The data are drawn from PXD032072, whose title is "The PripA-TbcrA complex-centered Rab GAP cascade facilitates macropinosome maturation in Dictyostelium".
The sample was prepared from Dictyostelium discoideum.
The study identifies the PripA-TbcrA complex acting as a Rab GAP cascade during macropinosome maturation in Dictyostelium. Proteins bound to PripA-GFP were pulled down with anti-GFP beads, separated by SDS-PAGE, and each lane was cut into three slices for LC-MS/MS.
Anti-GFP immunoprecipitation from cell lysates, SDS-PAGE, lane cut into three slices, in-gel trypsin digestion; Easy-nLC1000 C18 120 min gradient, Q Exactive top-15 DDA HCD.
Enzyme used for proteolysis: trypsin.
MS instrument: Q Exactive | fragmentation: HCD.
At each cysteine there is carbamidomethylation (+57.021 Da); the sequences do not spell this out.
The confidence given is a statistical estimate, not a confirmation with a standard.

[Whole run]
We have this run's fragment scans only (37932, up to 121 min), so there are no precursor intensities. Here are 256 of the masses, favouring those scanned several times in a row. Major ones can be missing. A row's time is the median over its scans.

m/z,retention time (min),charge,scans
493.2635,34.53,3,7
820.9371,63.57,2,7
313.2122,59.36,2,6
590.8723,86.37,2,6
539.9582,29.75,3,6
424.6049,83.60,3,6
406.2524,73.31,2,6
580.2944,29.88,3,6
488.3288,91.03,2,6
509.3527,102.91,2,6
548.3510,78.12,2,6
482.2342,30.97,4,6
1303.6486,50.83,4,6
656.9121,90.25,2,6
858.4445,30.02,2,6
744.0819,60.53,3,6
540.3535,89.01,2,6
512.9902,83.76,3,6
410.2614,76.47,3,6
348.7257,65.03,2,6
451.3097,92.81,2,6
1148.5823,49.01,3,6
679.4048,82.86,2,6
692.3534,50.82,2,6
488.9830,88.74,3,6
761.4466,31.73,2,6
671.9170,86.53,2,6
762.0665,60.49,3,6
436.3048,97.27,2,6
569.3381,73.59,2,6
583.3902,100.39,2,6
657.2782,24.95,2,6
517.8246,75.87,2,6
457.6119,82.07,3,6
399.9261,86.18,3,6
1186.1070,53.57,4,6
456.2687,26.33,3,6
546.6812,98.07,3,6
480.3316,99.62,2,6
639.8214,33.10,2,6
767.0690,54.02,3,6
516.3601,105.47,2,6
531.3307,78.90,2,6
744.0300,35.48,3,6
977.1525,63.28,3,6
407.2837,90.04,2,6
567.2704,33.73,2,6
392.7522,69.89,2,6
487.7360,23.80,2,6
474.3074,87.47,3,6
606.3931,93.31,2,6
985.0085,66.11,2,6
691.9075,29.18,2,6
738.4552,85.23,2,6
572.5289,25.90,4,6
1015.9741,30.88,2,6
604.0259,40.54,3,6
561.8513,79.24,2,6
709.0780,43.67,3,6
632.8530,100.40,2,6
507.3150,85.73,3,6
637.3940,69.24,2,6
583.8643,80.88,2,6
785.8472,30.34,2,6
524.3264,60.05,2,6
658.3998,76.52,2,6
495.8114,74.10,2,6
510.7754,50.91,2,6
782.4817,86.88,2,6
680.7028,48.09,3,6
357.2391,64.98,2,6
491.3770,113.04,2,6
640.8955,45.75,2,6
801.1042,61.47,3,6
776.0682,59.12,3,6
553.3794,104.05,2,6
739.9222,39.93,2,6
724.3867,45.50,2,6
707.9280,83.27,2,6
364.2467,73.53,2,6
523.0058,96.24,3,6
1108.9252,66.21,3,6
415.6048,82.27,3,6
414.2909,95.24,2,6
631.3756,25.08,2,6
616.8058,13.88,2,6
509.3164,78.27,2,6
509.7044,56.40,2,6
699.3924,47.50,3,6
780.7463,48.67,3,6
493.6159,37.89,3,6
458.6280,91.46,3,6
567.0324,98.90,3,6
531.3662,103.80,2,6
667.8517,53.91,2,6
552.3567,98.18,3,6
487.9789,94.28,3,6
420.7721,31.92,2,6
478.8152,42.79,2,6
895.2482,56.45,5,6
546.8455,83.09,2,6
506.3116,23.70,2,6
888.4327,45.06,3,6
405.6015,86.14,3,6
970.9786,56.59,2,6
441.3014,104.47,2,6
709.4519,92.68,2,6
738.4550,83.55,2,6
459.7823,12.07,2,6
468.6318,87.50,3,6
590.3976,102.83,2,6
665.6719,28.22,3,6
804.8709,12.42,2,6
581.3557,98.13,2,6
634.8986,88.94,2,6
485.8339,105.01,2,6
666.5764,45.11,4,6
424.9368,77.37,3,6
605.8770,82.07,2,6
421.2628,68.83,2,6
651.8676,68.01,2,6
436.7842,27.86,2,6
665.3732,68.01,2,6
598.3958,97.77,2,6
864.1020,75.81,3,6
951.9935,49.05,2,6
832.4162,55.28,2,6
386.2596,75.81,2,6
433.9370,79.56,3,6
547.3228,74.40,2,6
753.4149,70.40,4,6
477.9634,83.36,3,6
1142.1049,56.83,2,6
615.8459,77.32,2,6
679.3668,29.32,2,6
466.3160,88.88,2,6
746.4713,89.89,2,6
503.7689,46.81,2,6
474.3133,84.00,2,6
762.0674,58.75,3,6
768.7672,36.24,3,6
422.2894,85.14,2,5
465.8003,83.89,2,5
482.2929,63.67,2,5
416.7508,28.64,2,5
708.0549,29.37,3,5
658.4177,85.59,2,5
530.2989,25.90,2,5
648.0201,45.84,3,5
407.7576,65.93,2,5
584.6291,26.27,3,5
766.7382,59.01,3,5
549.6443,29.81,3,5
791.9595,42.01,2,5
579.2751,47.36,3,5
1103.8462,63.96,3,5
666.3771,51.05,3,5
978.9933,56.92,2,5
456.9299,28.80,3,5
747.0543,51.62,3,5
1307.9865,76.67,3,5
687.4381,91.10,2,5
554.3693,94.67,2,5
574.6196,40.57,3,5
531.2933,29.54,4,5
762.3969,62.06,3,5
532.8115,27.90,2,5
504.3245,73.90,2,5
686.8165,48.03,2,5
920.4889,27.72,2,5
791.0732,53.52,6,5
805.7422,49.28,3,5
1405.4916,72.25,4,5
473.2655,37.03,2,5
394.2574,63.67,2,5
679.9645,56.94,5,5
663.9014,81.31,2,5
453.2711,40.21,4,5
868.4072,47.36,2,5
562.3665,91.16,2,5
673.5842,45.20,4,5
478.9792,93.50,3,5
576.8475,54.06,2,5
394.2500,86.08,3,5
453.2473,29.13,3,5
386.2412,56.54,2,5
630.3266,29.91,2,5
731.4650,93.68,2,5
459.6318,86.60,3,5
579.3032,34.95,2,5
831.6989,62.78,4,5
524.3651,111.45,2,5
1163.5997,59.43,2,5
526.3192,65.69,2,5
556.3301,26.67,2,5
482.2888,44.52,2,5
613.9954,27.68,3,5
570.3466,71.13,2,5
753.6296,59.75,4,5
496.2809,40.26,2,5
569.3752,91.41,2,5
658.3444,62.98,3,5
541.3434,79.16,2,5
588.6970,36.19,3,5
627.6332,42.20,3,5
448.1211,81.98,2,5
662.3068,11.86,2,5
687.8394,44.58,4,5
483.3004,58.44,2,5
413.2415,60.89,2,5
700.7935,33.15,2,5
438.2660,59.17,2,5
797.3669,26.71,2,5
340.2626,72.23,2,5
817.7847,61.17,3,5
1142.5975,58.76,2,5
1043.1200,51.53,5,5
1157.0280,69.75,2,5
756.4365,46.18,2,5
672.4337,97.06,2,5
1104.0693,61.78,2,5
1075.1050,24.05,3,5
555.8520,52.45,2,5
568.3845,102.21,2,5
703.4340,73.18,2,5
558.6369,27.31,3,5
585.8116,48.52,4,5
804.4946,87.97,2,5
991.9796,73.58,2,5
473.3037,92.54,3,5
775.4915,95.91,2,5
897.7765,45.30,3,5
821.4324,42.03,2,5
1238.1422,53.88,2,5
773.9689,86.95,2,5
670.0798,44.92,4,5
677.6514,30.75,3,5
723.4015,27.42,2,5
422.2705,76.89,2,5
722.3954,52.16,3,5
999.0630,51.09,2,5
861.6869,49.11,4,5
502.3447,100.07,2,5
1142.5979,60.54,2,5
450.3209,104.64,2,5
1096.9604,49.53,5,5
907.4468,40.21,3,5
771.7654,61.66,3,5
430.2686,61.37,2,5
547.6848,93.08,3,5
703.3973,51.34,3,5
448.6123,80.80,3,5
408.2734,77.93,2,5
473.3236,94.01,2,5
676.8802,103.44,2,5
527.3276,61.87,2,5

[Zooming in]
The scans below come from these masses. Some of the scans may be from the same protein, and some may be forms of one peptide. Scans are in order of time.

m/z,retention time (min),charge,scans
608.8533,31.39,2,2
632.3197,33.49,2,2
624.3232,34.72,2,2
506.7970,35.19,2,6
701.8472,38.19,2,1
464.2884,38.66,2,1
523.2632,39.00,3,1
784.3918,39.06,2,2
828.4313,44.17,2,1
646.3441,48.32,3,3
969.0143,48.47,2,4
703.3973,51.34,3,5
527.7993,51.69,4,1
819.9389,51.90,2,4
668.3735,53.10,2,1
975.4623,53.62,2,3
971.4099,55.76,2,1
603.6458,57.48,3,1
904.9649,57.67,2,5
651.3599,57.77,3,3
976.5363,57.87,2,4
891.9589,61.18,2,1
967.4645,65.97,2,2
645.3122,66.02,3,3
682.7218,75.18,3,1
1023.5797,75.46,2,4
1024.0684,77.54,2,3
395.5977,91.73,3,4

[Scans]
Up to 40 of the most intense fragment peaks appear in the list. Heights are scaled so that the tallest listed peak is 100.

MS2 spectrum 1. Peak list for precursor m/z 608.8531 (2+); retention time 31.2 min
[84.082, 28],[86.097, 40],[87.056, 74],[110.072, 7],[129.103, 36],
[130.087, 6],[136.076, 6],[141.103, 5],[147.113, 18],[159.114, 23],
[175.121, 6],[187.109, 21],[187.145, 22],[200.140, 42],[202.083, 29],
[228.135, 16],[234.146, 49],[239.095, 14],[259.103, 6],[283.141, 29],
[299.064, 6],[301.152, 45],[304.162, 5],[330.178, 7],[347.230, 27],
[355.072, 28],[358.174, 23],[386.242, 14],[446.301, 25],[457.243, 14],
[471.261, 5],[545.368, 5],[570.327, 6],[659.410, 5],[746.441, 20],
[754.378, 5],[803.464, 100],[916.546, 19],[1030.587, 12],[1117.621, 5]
Matches:
- VSNLGSNVVISK [99%]
Source protein: Large ribosomal subunit protein eL22B (rpl22a, Q54GK6)
Interpreted peaks: 147.113 [y1 +K], 234.146 [y2 +S], 347.230 [y3 +I], 446.301 [y4 +V], 545.368 [y5 +V], 659.410 [y6 +N], 746.441 [y7 +S], 803.464 [y8 +G], 916.546 [y9 +L], 1030.587 [y10 +N], 1117.621 [y11 +S], 187.109 [b2 +VS], 301.152 [b3 +N], 471.261 [b5 +LG], 129.103 [y1-H2O], 130.087 [y1-NH3], 283.141 [b3-H2O], 754.378 [b8-NH3], 159.114 [a2], 200.140 [internal-NL-CO], 202.083 [internal-SN], 228.135 [internal-NL], 259.103 [internal-GSN], 358.174 [internal-GSNV], 84.082 [imm K-NH3], 86.097 [imm L/I], 87.056 [imm N]

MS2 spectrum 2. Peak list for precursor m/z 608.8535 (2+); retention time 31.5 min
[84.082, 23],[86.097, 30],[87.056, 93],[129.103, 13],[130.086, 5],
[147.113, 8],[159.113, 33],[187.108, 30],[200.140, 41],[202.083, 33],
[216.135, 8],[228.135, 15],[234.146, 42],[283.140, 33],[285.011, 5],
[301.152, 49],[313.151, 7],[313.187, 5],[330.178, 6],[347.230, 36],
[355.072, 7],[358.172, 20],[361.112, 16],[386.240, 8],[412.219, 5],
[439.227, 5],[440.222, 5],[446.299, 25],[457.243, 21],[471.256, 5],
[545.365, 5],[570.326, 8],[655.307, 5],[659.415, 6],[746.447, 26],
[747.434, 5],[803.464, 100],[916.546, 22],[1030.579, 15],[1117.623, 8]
Same precursor as scan 1 and at about the same time. Recurring here: that scan's y4, y5, y6, y7, y8, y9, y10 and y11.
Matches:
- VSNLGSNVVISK [99%]
Source protein: Large ribosomal subunit protein eL22B (rpl22a, Q54GK6)
Interpreted peaks: 147.113 [y1 +K], 234.146 [y2 +S], 347.230 [y3 +I], 446.299 [y4 +V], 545.365 [y5 +V], 659.415 [y6 +N], 746.447 [y7 +S], 803.464 [y8 +G], 916.546 [y9 +L], 1030.579 [y10 +N], 1117.623 [y11 +S], 187.108 [b2 +VS], 301.152 [b3 +N], 471.256 [b5 +LG], 129.103 [y1-H2O], 130.086 [y1-NH3], 216.135 [y2-H2O], 283.140 [b3-H2O], 655.307 [b7-NH3], 159.113 [a2], 200.140 [internal-NL-CO], 202.083 [internal-SN], 228.135 [internal-NL], 313.187 [internal-NVV], 358.172 [internal-GSNV], 84.082 [imm K-NH3], 86.097 [imm L/I], 87.056 [imm N]

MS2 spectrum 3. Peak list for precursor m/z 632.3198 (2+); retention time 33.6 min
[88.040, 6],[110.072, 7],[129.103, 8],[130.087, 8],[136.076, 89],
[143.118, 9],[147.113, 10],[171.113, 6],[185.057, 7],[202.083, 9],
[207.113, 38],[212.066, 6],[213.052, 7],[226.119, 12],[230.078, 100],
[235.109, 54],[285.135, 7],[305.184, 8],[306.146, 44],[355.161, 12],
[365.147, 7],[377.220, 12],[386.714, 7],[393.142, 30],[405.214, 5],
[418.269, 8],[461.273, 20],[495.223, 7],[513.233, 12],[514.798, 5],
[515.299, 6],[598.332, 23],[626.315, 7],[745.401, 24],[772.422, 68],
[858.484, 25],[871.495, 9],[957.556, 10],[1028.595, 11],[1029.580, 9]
Matches:
- DNYVPQESAIK [99%]
Source protein: Small ribosomal subunit protein eS17 (rps17, P42520)
Interpreted peaks: 147.113 [y1 +K], 418.269 [y4 +SAI], 772.422 [y7 +PQE], 386.714 [y7++], 871.495 [y8 +V], 230.078 [b2 +DN], 393.142 [b3 +Y], 129.103 [y1-H2O], 130.087 [y1-NH3], 212.066 [b2-H2O], 213.052 [b2-NH3], 88.040 [a1], 202.083 [a2], 365.147 [a3], 226.119 [internal-PQ], 355.161 [internal-PQE], 513.233 [internal-PQESA], 626.315 [internal-PQESAI], 136.076 [imm Y]
Likely also present: YAAVIFHGVSAK, charge 2, m/z 631.85; its peaks: 235.109 [b2], 305.184 [y3], 306.146 [b3], 405.214 [b4], 461.273 [y5], 598.332 [y6], 745.401 [y7], 858.484 [y8], 957.556 [y9], 1028.595 [y10]

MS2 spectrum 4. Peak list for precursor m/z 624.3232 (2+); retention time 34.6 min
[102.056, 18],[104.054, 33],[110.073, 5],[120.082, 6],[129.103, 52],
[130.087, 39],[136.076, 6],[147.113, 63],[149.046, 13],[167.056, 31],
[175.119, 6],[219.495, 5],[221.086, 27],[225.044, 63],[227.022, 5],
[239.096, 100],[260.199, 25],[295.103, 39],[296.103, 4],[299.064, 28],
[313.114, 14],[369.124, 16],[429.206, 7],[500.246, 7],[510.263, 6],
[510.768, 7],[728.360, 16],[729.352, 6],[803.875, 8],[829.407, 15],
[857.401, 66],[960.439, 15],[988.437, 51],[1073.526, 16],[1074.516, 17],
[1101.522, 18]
Matches:
- IDRDVEEMLK [95%]
Source protein: Small ribosomal subunit protein eS17 (rps17, P42520)
Interpreted peaks: 147.113 [y1 +K], 260.199 [y2 +L], 510.263 [y8++], 500.246 [b4], 728.360 [b6 +VE], 857.401 [b7 +E], 429.206 [b7++], 988.437 [b8 +M], 1101.522 [b9 +L], 129.103 [y1-H2O], 130.087 [y1-NH3], 829.407 [a7], 1073.526 [a9], 102.056 [imm E], 104.054 [imm M], 510.768 [y8++ isotope]

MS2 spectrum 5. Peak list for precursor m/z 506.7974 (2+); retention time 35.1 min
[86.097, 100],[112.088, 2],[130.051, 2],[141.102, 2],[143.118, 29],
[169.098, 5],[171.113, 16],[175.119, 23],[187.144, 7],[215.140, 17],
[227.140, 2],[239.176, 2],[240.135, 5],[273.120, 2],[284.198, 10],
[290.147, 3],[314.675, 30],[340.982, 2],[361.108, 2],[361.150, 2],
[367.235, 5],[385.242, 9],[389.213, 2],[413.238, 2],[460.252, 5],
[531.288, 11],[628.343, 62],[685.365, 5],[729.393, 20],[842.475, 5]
Matches: no peptide assigned

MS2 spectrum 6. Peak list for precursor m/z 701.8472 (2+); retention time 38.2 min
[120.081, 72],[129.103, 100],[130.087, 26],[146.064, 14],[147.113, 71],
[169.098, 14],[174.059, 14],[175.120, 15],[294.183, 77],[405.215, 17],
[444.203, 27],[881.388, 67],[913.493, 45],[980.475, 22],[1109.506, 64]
Matches:
- [Acetyl]-MNRPPQDVEFK [99%]
Source protein: Proteasomal ubiquitin receptor ADRM1 homolog (adrm1-1, Q556N5)
Interpreted peaks: 147.113 [y1 +K], 294.183 [y2 +F], 174.059 [b1 +[Acetyl]-M], 444.203 [b3 +NR], 881.388 [b7], 1109.506 [b9 +VE], 129.103 [y1-H2O], 130.087 [y1-NH3], 405.215 [y3-H2O], 146.064 [a1], 120.081 [imm F]

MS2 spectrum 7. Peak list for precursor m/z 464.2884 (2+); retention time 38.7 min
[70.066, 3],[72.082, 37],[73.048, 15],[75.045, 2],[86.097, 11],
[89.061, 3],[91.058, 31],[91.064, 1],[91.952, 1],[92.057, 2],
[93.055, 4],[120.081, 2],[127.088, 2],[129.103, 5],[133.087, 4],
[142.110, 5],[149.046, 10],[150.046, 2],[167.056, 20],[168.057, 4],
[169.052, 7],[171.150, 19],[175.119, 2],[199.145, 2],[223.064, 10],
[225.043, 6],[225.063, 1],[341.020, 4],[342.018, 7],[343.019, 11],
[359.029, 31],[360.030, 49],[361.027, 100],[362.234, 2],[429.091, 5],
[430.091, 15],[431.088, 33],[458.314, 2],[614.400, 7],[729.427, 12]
Matches:
- VVDLVVGAR [90%]
Source protein: Phospholipid-transporting ATPase (DDB_G0282959, Q54RS1)
Interpreted peaks: 175.119 [y1 +R], 614.400 [y6], 729.427 [y7 +D], 199.145 [b2 +VV], 171.150 [a2], 72.082 [imm V], 86.097 [imm L/I]

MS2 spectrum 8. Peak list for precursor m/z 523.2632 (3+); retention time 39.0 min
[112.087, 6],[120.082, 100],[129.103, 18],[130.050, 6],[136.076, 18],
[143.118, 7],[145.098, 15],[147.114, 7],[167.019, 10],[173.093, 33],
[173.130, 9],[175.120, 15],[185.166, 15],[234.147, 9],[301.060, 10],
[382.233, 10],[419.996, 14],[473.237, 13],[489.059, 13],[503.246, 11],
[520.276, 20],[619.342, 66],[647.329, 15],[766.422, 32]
Matches:
- TASNVEEAFVNTASK [99%]
Source protein: Ras-related protein Rab-2A (rab2A, P36409)
Interpreted peaks: 147.114 [y1 +K], 234.147 [y2 +S], 520.276 [y5 +NTA], 619.342 [y6 +V], 766.422 [y7 +F], 173.093 [b2 +TA], 473.237 [b5 +SNV], 129.103 [y1-H2O], 503.246 [y5-NH3], 145.098 [a2], 120.082 [imm F]

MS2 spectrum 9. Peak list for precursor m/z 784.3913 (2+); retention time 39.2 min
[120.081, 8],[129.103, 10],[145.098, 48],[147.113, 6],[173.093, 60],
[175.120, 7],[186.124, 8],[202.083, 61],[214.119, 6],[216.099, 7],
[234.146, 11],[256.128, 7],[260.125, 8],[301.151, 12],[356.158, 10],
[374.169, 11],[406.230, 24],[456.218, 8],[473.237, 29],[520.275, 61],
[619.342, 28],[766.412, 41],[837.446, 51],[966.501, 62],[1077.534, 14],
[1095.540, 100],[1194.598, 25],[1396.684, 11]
Same neutral mass as scan 8, in a different charge state and at about the same time. The peaks in common include that scan's b2, b5, y1, y2, y5, y6 and y7.
Matches:
- TASNVEEAFVNTASK [99%]
Source protein: Ras-related protein Rab-2A (rab2A, P36409)
Interpreted peaks: 147.113 [y1 +K], 234.146 [y2 +S], 406.230 [y4 +TA], 520.275 [y5 +N], 619.342 [y6 +V], 766.412 [y7 +F], 837.446 [y8 +A], 966.501 [y9 +E], 1095.540 [y10 +E], 1194.598 [y11 +V], 173.093 [b2 +TA], 260.125 [b3 +S], 374.169 [b4 +N], 473.237 [b5 +V], 129.103 [y1-H2O], 1077.534 [y10-H2O], 356.158 [b4-H2O], 145.098 [a2], 186.124 [internal-NV-CO], 202.083 [internal-SN], 214.119 [internal-NV], 216.099 [internal-NT], 301.151 [internal-SNV], 120.081 [imm F]

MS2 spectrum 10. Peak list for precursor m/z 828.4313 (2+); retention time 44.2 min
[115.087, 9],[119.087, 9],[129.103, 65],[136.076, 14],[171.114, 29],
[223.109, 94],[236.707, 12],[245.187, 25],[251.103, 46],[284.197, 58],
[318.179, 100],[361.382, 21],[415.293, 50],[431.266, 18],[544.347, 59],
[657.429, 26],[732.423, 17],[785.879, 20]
Matches:
- SYANSNM[Oxidation]TIILIGNK at M+1 [50%]
- SYAN[Deamidated]SNM[Oxidation]TIILIGNK [25%]
- SYANSN[Deamidated]M[Oxidation]TIILIGNK [15%]
Either deamidation, or the instrument picked a heavier isotope.
Source protein: Ras-related protein Rab-2A (rab2A, P36409)
Interpreted peaks under the best match: 318.179 [y3 +GNK], 431.266 [y4 +I], 544.347 [y5 +L], 657.429 [y6 +I], 251.103 [b2 +SY], 129.103 [y1-H2O], 223.109 [a2], 171.114 [internal-IG], 284.197 [internal-LIG], 136.076 [imm Y]

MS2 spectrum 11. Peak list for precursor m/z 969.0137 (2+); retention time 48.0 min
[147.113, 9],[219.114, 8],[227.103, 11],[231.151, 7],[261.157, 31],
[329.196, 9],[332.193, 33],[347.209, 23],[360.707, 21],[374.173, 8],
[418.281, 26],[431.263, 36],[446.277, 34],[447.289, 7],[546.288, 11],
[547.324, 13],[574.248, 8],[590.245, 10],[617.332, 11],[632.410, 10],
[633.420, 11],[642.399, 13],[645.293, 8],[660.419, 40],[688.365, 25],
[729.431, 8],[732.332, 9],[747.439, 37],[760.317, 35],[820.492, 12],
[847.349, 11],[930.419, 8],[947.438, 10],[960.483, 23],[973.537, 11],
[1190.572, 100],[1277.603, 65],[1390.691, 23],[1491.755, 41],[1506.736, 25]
Matches:
- KAFVTLSPEFEAADVANK [99%]
Source protein: Large ribosomal subunit protein uL23 (rpl23a, Q54BQ3)
Interpreted peaks: 147.113 [y1 +K], 261.157 [y2 +N], 332.193 [y3 +A], 431.263 [y4 +V], 546.288 [y5 +D], 617.332 [y6 +A], 688.365 [y7 +A], 1190.572 [y11], 1277.603 [y12 +S], 1390.691 [y13 +L], 347.209 [b3 +KAF], 446.277 [b4 +V], 547.324 [b5 +T], 747.439 [b7 +LS], 973.537 [b9 +PE], 329.196 [b3-H2O], 642.399 [b6-H2O], 729.431 [b7-H2O], 418.281 [a4], 219.114 [internal-AF], 227.103 [internal-PE], 374.173 [internal-PEF], 574.248 [internal-PEFEA], 645.293 [internal-PEFEAA]

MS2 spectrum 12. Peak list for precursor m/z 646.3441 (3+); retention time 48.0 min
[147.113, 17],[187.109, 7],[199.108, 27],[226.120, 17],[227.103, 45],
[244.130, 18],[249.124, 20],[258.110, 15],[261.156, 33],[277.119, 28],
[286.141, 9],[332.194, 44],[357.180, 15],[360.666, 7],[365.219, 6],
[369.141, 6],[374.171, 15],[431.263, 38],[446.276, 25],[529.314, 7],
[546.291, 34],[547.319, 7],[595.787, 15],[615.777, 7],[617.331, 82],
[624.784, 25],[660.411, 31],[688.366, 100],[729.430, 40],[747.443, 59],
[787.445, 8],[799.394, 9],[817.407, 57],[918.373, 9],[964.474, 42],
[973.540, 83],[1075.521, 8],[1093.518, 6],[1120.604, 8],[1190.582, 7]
Same neutral mass as scan 11, at another charge and at about the same time. Recurring here: scan 11's y1, y2, y3, y4, y5, y6, y7 and y11.
Matches:
- KAFVTLSPEFEAADVANK [99%]
Source protein: Large ribosomal subunit protein uL23 (rpl23a, Q54BQ3)
Interpreted peaks: 147.113 [y1 +K], 261.156 [y2 +N], 332.194 [y3 +A], 431.263 [y4 +V], 546.291 [y5 +D], 617.331 [y6 +A], 688.366 [y7 +A], 817.407 [y8 +E], 964.474 [y9 +F], 1093.518 [y10 +E], 1190.582 [y11 +P], 595.787 [y11++], 446.276 [b4], 660.411 [b6 +TL], 747.443 [b7 +S], 973.540 [b9 +PE], 1120.604 [b10 +F], 244.130 [y2-NH3], 799.394 [y8-H2O], 529.314 [b5-H2O], 729.430 [b7-H2O], 365.219 [b7-H2O++], 199.108 [internal-PE-CO], 227.103 [internal-PE], 249.124 [internal-EF-CO], 258.110 [internal-AAD], 277.119 [internal-EF], 286.141 [internal-ADV], 357.180 [internal-AADV], 374.171 [internal-PEF]

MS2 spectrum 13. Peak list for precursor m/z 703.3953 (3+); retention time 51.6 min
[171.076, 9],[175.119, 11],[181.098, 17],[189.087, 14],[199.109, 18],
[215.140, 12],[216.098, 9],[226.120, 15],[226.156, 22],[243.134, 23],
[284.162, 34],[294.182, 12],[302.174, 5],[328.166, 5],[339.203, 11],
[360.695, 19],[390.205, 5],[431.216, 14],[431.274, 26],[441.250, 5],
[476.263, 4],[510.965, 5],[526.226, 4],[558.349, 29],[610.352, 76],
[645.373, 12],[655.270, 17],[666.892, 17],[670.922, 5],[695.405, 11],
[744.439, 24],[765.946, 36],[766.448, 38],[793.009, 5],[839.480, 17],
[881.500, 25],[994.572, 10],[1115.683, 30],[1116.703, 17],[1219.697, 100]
Matches:
- STLEFPTIPQIHVVDQKR [99%]
Source protein: Small ribosomal subunit protein eS17 (rps17, P42520)
Interpreted peaks: 175.119 [y1 +R], 431.274 [y3 +QK], 645.373 [y5 +VD], 744.439 [y6 +V], 881.500 [y7 +H], 441.250 [y7++], 994.572 [y8 +I], 1219.697 [y10 +PQ], 610.352 [y10++], 666.892 [y11++ +I], 765.946 [y13++ +PT], 839.480 [y14++ +F], 189.087 [b2 +ST], 302.174 [b3 +L], 431.216 [b4 +E], 171.076 [b2-H2O], 284.162 [b3-H2O], 181.098 [internal-PT-H2O], 199.109 [internal-PT], 215.140 [internal-TL], 226.120 [internal-PQ], 243.134 [internal-LE], 339.203 [internal-IPQ], 390.205 [internal-LEF], 476.263 [internal-PQIH], 766.448 [y13++ isotope]

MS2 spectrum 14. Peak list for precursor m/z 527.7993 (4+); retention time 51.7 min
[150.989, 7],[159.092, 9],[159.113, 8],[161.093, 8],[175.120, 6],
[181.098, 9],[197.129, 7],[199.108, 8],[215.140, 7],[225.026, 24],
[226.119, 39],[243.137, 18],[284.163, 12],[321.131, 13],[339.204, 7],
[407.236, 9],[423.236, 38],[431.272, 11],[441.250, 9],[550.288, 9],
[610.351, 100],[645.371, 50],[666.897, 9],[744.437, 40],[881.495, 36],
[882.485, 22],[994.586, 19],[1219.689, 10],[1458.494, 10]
The same neutral mass as scan 13, in a different charge state and at about the same time. Shared peaks include scan 13's y5, y6, y7, y7++, y8, y10, y10++ and y11++.
Matches:
- STLEFPTIPQIHVVDQKR [90%]
Source protein: Small ribosomal subunit protein eS17 (rps17, P42520)
Interpreted peaks: 175.120 [y1 +R], 431.272 [y3 +QK], 645.371 [y5 +VD], 744.437 [y6 +V], 881.495 [y7 +H], 441.250 [y7++], 994.586 [y8 +I], 1219.689 [y10 +PQ], 610.351 [y10++], 407.236 [y10+++], 666.897 [y11++ +I], 284.163 [b3-H2O], 161.093 [a2], 181.098 [internal-PT-H2O], 197.129 [internal-TL-H2O], 199.108 [internal-PT], 215.140 [internal-TL], 226.119 [internal-PQ], 339.204 [internal-IPQ]

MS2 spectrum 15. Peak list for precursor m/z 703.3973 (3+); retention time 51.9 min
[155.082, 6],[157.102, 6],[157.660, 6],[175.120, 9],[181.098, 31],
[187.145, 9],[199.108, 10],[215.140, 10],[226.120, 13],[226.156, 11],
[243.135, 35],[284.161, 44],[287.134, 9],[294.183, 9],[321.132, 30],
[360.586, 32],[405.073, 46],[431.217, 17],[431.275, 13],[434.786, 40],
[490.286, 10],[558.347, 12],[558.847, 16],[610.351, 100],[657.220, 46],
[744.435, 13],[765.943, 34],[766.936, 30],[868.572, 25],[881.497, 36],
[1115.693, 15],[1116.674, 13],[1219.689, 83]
Same neutral mass as scan 14, at another charge and at about the same time. Recurring here: scan 14's y1, y3, y6, y7, y10 and y10++.
Matches:
- STLEFPTIPQIHVVDQKR [90%]
Source protein: Small ribosomal subunit protein eS17 (rps17, P42520)
Interpreted peaks: 175.120 [y1 +R], 431.275 [y3 +QK], 744.435 [y6 +VVD], 881.497 [y7 +H], 1219.689 [y10 +PQI], 610.351 [y10++], 765.943 [y13++ +PTI], 431.217 [b4], 284.161 [b3-H2O], 181.098 [internal-PT-H2O], 187.145 [internal-TL-CO], 199.108 [internal-PT], 215.140 [internal-TL], 226.120 [internal-PQ], 243.135 [internal-LE]

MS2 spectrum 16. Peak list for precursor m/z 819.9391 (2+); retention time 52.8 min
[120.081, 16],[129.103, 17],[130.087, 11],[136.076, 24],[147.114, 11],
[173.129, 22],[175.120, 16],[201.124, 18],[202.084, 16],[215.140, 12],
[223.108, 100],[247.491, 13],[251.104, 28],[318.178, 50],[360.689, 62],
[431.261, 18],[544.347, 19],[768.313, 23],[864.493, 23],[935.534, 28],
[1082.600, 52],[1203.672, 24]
Matches:
- SYANSNMTIILIGNK [98%]
Source protein: Ras-related protein Rab-2A (rab2A, P36409)
Interpreted peaks: 147.114 [y1 +K], 318.178 [y3 +GN], 431.261 [y4 +I], 544.347 [y5 +L], 1203.672 [y11], 251.104 [b2 +SY], 768.313 [b7], 129.103 [y1-H2O], 130.087 [y1-NH3], 223.108 [a2], 202.084 [internal-NS], 215.140 [internal-TI], 136.076 [imm Y]

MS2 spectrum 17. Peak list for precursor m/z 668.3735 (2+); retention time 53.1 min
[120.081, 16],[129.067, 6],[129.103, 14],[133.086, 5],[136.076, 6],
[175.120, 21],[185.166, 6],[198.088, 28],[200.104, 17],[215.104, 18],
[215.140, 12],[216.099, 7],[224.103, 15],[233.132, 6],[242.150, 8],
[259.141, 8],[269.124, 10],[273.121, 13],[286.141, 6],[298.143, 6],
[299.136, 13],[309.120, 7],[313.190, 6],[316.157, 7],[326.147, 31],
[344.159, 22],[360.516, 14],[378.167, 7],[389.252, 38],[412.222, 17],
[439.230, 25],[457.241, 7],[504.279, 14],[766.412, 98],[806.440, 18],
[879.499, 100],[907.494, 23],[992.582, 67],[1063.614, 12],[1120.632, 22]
Matches:
- GSAGALLVYDITR [99%]
Source protein: Ras-related protein Rab-2A (rab2A, P36409)
Interpreted peaks: 175.120 [y1 +R], 389.252 [y3 +IT], 504.279 [y4 +D], 766.412 [y6 +VY], 879.499 [y7 +L], 992.582 [y8 +L], 1063.614 [y9 +A], 1120.632 [y10 +G], 216.099 [b3 +GSA], 273.121 [b4 +G], 344.159 [b5 +A], 457.241 [b6 +L], 259.141 [y2-NH3], 198.088 [b3-H2O], 326.147 [b5-H2O], 439.230 [b6-H2O], 129.067 [internal-AG], 200.104 [internal-AGA], 215.140 [internal-IT], 242.150 [internal-GAL], 313.190 [internal-AGAL], 378.167 [internal-VYD], 136.076 [imm Y]

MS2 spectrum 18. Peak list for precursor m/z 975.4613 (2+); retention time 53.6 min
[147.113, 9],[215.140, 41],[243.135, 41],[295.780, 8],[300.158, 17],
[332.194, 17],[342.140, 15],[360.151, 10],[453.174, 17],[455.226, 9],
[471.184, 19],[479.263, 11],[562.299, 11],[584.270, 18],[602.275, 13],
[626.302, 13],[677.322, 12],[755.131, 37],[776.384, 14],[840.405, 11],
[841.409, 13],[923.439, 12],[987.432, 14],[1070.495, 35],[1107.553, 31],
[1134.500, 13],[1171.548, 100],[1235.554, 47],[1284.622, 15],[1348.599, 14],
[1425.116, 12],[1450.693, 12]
Matches:
- IEGSNTITFM[Oxidation]VDM[Oxidation]FANK [99%]
Source protein: Large ribosomal subunit protein uL23 (rpl23a, Q54BQ3)
Interpreted peaks: 147.113 [y1 +K], 332.194 [y3 +AN], 479.263 [y4 +F], 626.302 [y5 +M[Oxidation]], 840.405 [y7 +VD], 987.432 [y8 +M[Oxidation]], 1134.500 [y9 +F], 1235.554 [y10 +T], 243.135 [b2 +IE], 300.158 [b3 +G], 602.275 [b6 +SNT], 562.299 [y5-CH4SO], 923.439 [y8-CH4SO], 1070.495 [y9-CH4SO], 1171.548 [y10-CH4SO], 584.270 [b6-H2O], 215.140 [a2], 360.151 [internal-GSNT]

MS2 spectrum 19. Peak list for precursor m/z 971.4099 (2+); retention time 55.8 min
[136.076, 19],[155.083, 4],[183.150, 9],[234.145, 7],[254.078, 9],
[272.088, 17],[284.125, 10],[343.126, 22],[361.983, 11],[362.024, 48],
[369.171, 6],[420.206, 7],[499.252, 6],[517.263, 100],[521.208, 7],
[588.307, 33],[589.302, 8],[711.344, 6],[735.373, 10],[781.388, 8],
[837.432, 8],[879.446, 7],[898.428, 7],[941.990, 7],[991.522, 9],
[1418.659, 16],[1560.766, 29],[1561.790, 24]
Matches:
- DSSAYEDEFYFAPGESK [90%]
Source protein: Proteasomal ubiquitin receptor ADRM1 homolog (adrm1-1, Q556N5)
Interpreted peaks: 234.145 [y2 +SK], 420.206 [y4 +GE], 517.263 [y5 +P], 588.307 [y6 +A], 735.373 [y7 +F], 898.428 [y8 +Y], 499.252 [y5-H2O], 272.088 [b3-H2O], 343.126 [b4-H2O], 155.083 [internal-PG], 284.125 [internal-PGE], 136.076 [imm Y]

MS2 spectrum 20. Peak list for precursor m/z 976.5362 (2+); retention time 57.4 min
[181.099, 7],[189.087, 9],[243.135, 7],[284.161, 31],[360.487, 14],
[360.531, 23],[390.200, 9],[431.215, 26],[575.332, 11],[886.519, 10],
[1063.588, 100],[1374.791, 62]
Compared with scan 13, this peptide measures about 156.11 Da lighter. The peaks in common include scan 13's b2 and b4. Moved by the same mass: scan 13's y10 to 1063.588 (y9 here).
Matches:
- STLEFPTIPQIHVVDQK [90%]
Source protein: Small ribosomal subunit protein eS17 (rps17, P42520)
Interpreted peaks: 390.200 [y3 +DQK], 1063.588 [y9], 1374.791 [y12 +PTI], 189.087 [b2 +ST], 431.215 [b4 +LE], 284.161 [b3-H2O], 243.135 [internal-LE], 575.332 [internal-PQIHV]

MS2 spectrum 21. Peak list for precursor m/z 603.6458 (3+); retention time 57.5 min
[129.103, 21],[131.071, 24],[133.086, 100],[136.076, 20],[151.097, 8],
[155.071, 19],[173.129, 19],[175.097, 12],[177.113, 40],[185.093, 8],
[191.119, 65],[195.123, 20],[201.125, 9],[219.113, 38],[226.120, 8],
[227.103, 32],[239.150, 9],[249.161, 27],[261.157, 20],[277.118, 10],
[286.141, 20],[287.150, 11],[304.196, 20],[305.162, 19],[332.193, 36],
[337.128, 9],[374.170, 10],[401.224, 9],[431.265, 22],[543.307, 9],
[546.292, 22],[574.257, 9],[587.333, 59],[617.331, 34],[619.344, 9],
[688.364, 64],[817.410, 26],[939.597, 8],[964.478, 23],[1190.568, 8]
Against scan 12, this peptide measures about 128.09 Da lighter. Shared peaks include that scan's y3, y4, y5, y6, y7, y8, y9 and y11. Shifted by that mass: scan 12's b7 to 619.344 (b6 here).
Matches:
- AFVTLSPEFEAADVANK [99%]
Source protein: Large ribosomal subunit protein uL23 (rpl23a, Q54BQ3)
Interpreted peaks: 261.157 [y2 +NK], 332.193 [y3 +A], 431.265 [y4 +V], 546.292 [y5 +D], 617.331 [y6 +A], 688.364 [y7 +A], 817.410 [y8 +E], 964.478 [y9 +F], 1190.568 [y11 +PE], 219.113 [b2 +AF], 619.344 [b6], 129.103 [y1-H2O], 401.224 [b4-H2O], 191.119 [a2], 173.129 [internal-VT-CO], 185.093 [internal-SP], 201.125 [internal-VT], 227.103 [internal-PE], 277.118 [internal-EF], 286.141 [internal-ADV], 374.170 [internal-PEF]

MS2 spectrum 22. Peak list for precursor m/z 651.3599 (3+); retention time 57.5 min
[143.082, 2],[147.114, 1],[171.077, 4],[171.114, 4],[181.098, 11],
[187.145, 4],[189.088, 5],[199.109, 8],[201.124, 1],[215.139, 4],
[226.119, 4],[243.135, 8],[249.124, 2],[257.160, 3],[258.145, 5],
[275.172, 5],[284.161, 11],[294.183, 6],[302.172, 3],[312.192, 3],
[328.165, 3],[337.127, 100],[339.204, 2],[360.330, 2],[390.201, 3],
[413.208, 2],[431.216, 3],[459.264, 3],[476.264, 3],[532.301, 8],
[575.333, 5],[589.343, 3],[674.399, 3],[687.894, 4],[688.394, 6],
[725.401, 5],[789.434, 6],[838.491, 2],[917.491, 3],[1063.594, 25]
The same neutral mass as scan 20, in a different charge state and at about the same time. The peaks in common include scan 20's b2, b4, y3 and y9.
Matches:
- STLEFPTIPQIHVVDQK [99%]
Source protein: Small ribosomal subunit protein eS17 (rps17, P42520)
Interpreted peaks: 147.114 [y1 +K], 275.172 [y2 +Q], 390.201 [y3 +D], 725.401 [y6 +HVV], 1063.594 [y9 +PQI], 532.301 [y9++], 687.894 [y12++ +PTI], 189.088 [b2 +ST], 302.172 [b3 +L], 431.216 [b4 +E], 257.160 [y2-H2O], 258.145 [y2-NH3], 171.077 [b2-H2O], 284.161 [b3-H2O], 413.208 [b4-H2O], 294.183 [internal-PTI-H2O], 312.192 [internal-PTI], 339.204 [internal-IPQ], 459.264 [internal-FPTI], 476.264 [internal-PQIH], 575.333 [internal-PQIHV], 674.399 [internal-PQIHVV], 688.394 [y12++ isotope]

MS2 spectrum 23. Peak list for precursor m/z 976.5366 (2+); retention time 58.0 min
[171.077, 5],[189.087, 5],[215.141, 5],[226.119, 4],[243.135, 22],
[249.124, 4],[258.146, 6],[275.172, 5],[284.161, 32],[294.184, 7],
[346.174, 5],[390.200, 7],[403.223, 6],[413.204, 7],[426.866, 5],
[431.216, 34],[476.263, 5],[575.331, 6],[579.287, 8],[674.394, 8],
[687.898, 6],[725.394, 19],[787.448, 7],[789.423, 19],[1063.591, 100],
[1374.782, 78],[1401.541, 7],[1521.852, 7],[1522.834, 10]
The same neutral mass as scan 22, at another charge. The peaks in common include scan 22's b2, b4, y2, y3, y6, y9 and y12++.
Matches:
- STLEFPTIPQIHVVDQK [90%]
Source protein: Small ribosomal subunit protein eS17 (rps17, P42520)
Interpreted peaks: 275.172 [y2 +QK], 390.200 [y3 +D], 725.394 [y6 +HVV], 1063.591 [y9 +PQI], 1374.782 [y12 +PTI], 687.898 [y12++], 1521.852 [y13 +F], 189.087 [b2 +ST], 431.216 [b4 +LE], 258.146 [y2-NH3], 171.077 [b2-H2O], 284.161 [b3-H2O], 413.204 [b4-H2O], 403.223 [a4], 215.141 [internal-TL], 226.119 [internal-PQ], 243.135 [internal-LE], 476.263 [internal-PQIH], 575.331 [internal-PQIHV]

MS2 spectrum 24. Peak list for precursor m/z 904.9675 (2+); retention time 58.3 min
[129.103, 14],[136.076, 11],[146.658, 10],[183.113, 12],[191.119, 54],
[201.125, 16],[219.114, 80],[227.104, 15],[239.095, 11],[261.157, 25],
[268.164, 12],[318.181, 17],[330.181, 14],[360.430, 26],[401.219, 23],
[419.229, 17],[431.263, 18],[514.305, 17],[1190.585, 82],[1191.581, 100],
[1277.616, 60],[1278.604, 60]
Same neutral mass as scan 21, in a different charge state. Shared peaks include scan 21's b2, y2, y4 and y11.
Matches:
- AFVTLSPEFEAADVANK [90%]
Source protein: Large ribosomal subunit protein uL23 (rpl23a, Q54BQ3)
Interpreted peaks: 261.157 [y2 +NK], 431.263 [y4 +VA], 1190.585 [y11], 1277.616 [y12 +S], 219.114 [b2 +AF], 318.181 [b3 +V], 419.229 [b4 +T], 129.103 [y1-H2O], 401.219 [b4-H2O], 514.305 [b5-H2O], 191.119 [a2], 183.113 [internal-VT-H2O], 201.125 [internal-VT], 227.104 [internal-PE], 1191.581 [y11 isotope]

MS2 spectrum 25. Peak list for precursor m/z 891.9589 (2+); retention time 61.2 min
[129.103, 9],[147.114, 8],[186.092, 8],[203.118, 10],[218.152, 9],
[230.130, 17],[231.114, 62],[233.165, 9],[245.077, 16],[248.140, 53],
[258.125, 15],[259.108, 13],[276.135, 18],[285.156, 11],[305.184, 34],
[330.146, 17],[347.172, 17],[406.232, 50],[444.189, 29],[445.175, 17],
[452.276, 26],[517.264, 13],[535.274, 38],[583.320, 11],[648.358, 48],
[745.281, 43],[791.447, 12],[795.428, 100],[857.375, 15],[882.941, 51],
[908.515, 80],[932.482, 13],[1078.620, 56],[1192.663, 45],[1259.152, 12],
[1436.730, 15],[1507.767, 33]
Matches:
- QFADENGLIFLETSAK [99%]
Source protein: Ras-related protein Rab-2A (rab2A, P36409)
Interpreted peaks: 147.114 [y1 +K], 218.152 [y2 +A], 305.184 [y3 +S], 406.232 [y4 +T], 535.274 [y5 +E], 648.358 [y6 +L], 795.428 [y7 +F], 908.515 [y8 +I], 1078.620 [y10 +GL], 1192.663 [y11 +N], 1436.730 [y13 +DE], 1507.767 [y14 +A], 276.135 [b2 +QF], 347.172 [b3 +A], 129.103 [y1-H2O], 517.264 [y5-H2O], 258.125 [b2-H2O], 259.108 [b2-NH3], 330.146 [b3-NH3], 444.189 [b4-H2O], 445.175 [b4-NH3], 745.281 [b7-NH3], 857.375 [b8-H2O], 248.140 [a2], 882.941 [p-H2O++], 245.077 [internal-DE], 285.156 [internal-NGL]

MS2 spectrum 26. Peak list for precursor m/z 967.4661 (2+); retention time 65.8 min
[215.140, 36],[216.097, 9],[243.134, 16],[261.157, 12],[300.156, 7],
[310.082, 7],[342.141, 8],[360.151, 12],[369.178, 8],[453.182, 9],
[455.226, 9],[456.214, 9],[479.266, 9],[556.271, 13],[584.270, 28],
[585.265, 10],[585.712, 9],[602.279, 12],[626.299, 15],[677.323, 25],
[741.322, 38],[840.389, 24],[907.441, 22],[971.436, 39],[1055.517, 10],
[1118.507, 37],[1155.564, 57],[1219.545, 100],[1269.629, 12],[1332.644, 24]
Against scan 18, the neutral mass is about 15.99 Da lighter. Recurring here: scan 18's b2, b3, b6, y4, y5 and y7. Moved by the same mass: that scan's y8 to 971.436, y9 to 1118.507, y10 to 1219.545.
Matches:
- IEGSNTITFMVDM[Oxidation]FANK [99%]
Source protein: Large ribosomal subunit protein uL23 (rpl23a, Q54BQ3)
Interpreted peaks: 261.157 [y2 +NK], 479.266 [y4 +FA], 626.299 [y5 +M[Oxidation]], 741.322 [y6 +D], 840.389 [y7 +V], 971.436 [y8 +M], 1118.507 [y9 +F], 1219.545 [y10 +T], 1332.644 [y11 +I], 243.134 [b2 +IE], 300.156 [b3 +G], 602.279 [b6 +SNT], 677.323 [y6-CH4SO], 907.441 [y8-CH4SO], 369.178 [b4-H2O], 584.270 [b6-H2O], 215.140 [a2], 216.097 [internal-NT], 360.151 [internal-GSNT]

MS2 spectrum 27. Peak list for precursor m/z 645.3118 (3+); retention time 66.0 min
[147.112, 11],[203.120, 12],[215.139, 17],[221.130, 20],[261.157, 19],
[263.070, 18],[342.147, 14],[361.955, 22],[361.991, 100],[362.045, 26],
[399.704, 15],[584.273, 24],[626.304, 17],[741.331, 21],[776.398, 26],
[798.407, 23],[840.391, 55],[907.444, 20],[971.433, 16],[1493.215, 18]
Same neutral mass as scan 26, at another charge and at about the same time. Recurring here: that scan's y2, y5, y6, y7 and y8.
Matches:
- IEGSNTITFMVDM[Oxidation]FANK [90%]
Source protein: Large ribosomal subunit protein uL23 (rpl23a, Q54BQ3)
Interpreted peaks: 147.112 [y1 +K], 261.157 [y2 +N], 626.304 [y5 +M[Oxidation]FA], 741.331 [y6 +D], 840.391 [y7 +V], 971.433 [y8 +M], 776.398 [y7-CH4SO], 584.273 [b6-H2O], 798.407 [b8-H2O], 215.139 [a2], 263.070 [internal-DM[Oxidation]]

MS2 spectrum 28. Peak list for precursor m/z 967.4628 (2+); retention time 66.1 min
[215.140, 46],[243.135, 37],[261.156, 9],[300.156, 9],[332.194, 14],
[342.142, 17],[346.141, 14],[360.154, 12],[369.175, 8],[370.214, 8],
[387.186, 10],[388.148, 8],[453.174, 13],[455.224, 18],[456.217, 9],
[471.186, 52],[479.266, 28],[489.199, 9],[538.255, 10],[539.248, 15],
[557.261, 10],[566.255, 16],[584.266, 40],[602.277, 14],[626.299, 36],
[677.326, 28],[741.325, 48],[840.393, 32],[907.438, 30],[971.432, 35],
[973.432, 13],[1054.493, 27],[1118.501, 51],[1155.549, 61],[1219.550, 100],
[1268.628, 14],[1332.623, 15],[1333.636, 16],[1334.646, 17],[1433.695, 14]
Same neutral mass as scan 27, in a different charge state and at about the same time. The peaks in common include scan 27's y2, y5, y6, y7 and y8.
Matches:
- IEGSNTITFMVDM[Oxidation]FANK [99%]
Source protein: Large ribosomal subunit protein uL23 (rpl23a, Q54BQ3)
Interpreted peaks: 261.156 [y2 +NK], 332.194 [y3 +A], 479.266 [y4 +F], 626.299 [y5 +M[Oxidation]], 741.325 [y6 +D], 840.393 [y7 +V], 971.432 [y8 +M], 1118.501 [y9 +F], 1219.550 [y10 +T], 1332.623 [y11 +I], 1433.695 [y12 +T], 243.135 [b2 +IE], 300.156 [b3 +G], 387.186 [b4 +S], 602.277 [b6 +NT], 677.326 [y6-CH4SO], 907.438 [y8-CH4SO], 1155.549 [y10-CH4SO], 1268.628 [y11-CH4SO], 369.175 [b4-H2O], 584.266 [b6-H2O], 215.140 [a2], 346.141 [internal-MVD], 360.154 [internal-GSNT], 388.148 [internal-EGSN], 1333.636 [y11 isotope], 1334.646 [y11 2nd isotope]

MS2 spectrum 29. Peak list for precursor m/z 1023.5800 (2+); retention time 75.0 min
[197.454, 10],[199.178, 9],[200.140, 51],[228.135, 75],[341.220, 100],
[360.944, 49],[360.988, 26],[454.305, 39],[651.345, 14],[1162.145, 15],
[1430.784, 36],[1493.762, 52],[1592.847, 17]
Matches:
- NILIVPEM[Oxidation]IGSVIGIYNGK [90%]
Source protein: Small ribosomal subunit protein uS19 (rps15, Q54N17)
Interpreted peaks: 651.345 [y6], 1493.762 [y14], 1592.847 [y15 +V], 228.135 [b2 +NI], 341.220 [b3 +L], 454.305 [b4 +I], 200.140 [a2]

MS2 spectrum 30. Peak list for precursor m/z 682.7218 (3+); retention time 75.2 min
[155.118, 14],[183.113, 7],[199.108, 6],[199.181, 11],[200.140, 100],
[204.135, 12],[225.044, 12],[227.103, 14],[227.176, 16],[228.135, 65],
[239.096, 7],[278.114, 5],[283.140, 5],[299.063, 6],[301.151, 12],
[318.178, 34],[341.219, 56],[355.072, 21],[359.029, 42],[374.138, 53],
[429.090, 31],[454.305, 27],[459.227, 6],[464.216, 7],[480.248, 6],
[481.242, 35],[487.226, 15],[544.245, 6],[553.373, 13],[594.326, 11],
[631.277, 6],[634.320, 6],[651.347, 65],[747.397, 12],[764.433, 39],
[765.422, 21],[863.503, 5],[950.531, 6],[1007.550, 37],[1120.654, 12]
Same neutral mass as scan 29, in a different charge state and at about the same time. The peaks in common include scan 29's b2, b3, b4 and y6.
Matches:
- NILIVPEM[Oxidation]IGSVIGIYNGK [99%]
Source protein: Small ribosomal subunit protein uS19 (rps15, Q54N17)
Interpreted peaks: 204.135 [y2 +GK], 318.178 [y3 +N], 481.242 [y4 +Y], 594.326 [y5 +I], 651.347 [y6 +G], 764.433 [y7 +I], 863.503 [y8 +V], 950.531 [y9 +S], 1007.550 [y10 +G], 747.397 [y14++], 228.135 [b2 +NI], 341.219 [b3 +L], 454.305 [b4 +I], 553.373 [b5 +V], 301.151 [y3-NH3], 464.216 [y4-NH3], 634.320 [y6-NH3], 200.140 [a2], 199.108 [internal-PE-CO], 199.181 [internal-IL-CO], 227.103 [internal-PE], 227.176 [internal-IL], 278.114 [internal-YN], 374.138 [internal-PEM[Oxidation]], 487.226 [internal-PEM[Oxidation]I], 544.245 [internal-PEM[Oxidation]IG], 631.277 [internal-PEM[Oxidation]IGS]

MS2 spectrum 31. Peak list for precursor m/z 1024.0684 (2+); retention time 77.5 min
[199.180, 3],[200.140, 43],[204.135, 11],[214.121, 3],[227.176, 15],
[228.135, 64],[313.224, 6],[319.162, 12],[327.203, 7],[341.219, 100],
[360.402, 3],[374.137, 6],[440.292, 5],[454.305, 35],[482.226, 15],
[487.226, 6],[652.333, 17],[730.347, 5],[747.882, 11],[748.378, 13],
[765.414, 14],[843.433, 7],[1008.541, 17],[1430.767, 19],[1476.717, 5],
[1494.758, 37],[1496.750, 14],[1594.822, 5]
Compared with scan 29, this peptide measures about 0.98 Da heavier. Recurring here: that scan's b2, b3 and b4. Shifted by that mass: that scan's y6 to 652.333, y14 to 1494.758.
Matches:
- NILIVPEM[Oxidation]IGSVIGIYN[Deamidated]GK [98%]
Source protein: Small ribosomal subunit protein uS19 (rps15, Q54N17)
Interpreted peaks: 204.135 [y2 +GK], 319.162 [y3 +N[Deamidated]], 482.226 [y4 +Y], 652.333 [y6 +GI], 765.414 [y7 +I], 1008.541 [y10 +GSV], 1494.758 [y14], 747.882 [y14++], 228.135 [b2 +NI], 341.219 [b3 +L], 454.305 [b4 +I], 200.140 [a2], 313.224 [a3], 199.180 [internal-IL-CO], 227.176 [internal-IL], 374.137 [internal-PEM[Oxidation]], 487.226 [internal-PEM[Oxidation]I], 748.378 [y14++ isotope]

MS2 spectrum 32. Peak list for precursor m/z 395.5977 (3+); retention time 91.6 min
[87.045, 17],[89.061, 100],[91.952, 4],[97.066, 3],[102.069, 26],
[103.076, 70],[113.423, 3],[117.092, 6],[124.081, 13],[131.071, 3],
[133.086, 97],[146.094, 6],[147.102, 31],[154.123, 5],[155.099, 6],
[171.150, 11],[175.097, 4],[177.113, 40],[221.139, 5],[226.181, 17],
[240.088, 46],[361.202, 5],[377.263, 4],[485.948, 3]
Matches: unidentified

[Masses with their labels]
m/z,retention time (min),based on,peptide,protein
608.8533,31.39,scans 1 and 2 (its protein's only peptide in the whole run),VSNLGSNVVISK,rpl22a (rests on one peptide)
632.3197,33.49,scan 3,DNYVPQESAIK,rps17
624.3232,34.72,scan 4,IDRDVEEMLK,rps17
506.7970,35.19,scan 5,no label,-
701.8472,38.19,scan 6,[Acetyl]-MNRPPQDVEFK,adrm1-1
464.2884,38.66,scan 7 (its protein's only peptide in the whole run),VVDLVVGAR,Phospholipid-transporting ATPase (Q54RS1) (rests on one peptide)
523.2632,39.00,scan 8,TASNVEEAFVNTASK,rab2A
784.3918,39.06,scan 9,TASNVEEAFVNTASK,rab2A
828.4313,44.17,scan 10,SYANSNM[Oxidation]TIILIGNK at M+1 (uncertain),rab2A
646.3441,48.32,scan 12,KAFVTLSPEFEAADVANK,rpl23a
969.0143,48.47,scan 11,KAFVTLSPEFEAADVANK,rpl23a
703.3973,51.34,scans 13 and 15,STLEFPTIPQIHVVDQKR,rps17
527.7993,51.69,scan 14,STLEFPTIPQIHVVDQKR,rps17
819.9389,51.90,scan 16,SYANSNMTIILIGNK,rab2A
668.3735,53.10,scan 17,GSAGALLVYDITR,rab2A
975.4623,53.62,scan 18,IEGSNTITFM[Oxidation]VDM[Oxidation]FANK,rpl23a
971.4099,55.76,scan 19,DSSAYEDEFYFAPGESK,adrm1-1
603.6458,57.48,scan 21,AFVTLSPEFEAADVANK,rpl23a
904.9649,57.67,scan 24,AFVTLSPEFEAADVANK,rpl23a
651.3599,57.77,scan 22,STLEFPTIPQIHVVDQK,rps17
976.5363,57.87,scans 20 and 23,STLEFPTIPQIHVVDQK,rps17
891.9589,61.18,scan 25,QFADENGLIFLETSAK,rab2A
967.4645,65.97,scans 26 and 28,IEGSNTITFMVDM[Oxidation]FANK,rpl23a
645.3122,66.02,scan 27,IEGSNTITFMVDM[Oxidation]FANK,rpl23a
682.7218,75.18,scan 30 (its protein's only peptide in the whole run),NILIVPEM[Oxidation]IGSVIGIYNGK,rps15 (rests on one peptide)
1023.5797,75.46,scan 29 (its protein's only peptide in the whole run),NILIVPEM[Oxidation]IGSVIGIYNGK,rps15 (rests on one peptide)
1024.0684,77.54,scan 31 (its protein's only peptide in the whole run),NILIVPEM[Oxidation]IGSVIGIYN[Deamidated]GK,rps15 (rests on one peptide)
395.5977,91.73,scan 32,no label,-

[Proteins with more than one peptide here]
- Scans 3, 4, 13, 14, 15, 20, 22 and 23: 4 peptides of Small ribosomal subunit protein eS17 (rps17, P42520). These scans cover residues 82-92 and 98-125 of its 135 residues.
- Scans 6 and 19: 2 peptides of Proteasomal ubiquitin receptor ADRM1 homolog (adrm1-1, Q556N5). These scans cover residues 1-11 and 49-65 of its 287 residues.
- Scans 8, 9, 10, 16, 17 and 25: 4 peptides of Ras-related protein Rab-2A (rab2A, P36409). These scans cover residues 77-89, 105-119 and 135-165 of its 207 residues.
- Scans 11, 12, 18, 21, 24, 26, 27 and 28: 3 peptides of Large ribosomal subunit protein uL23 (rpl23a, Q54BQ3). These scans cover residues 103-119 and 148-165 of its 169 residues.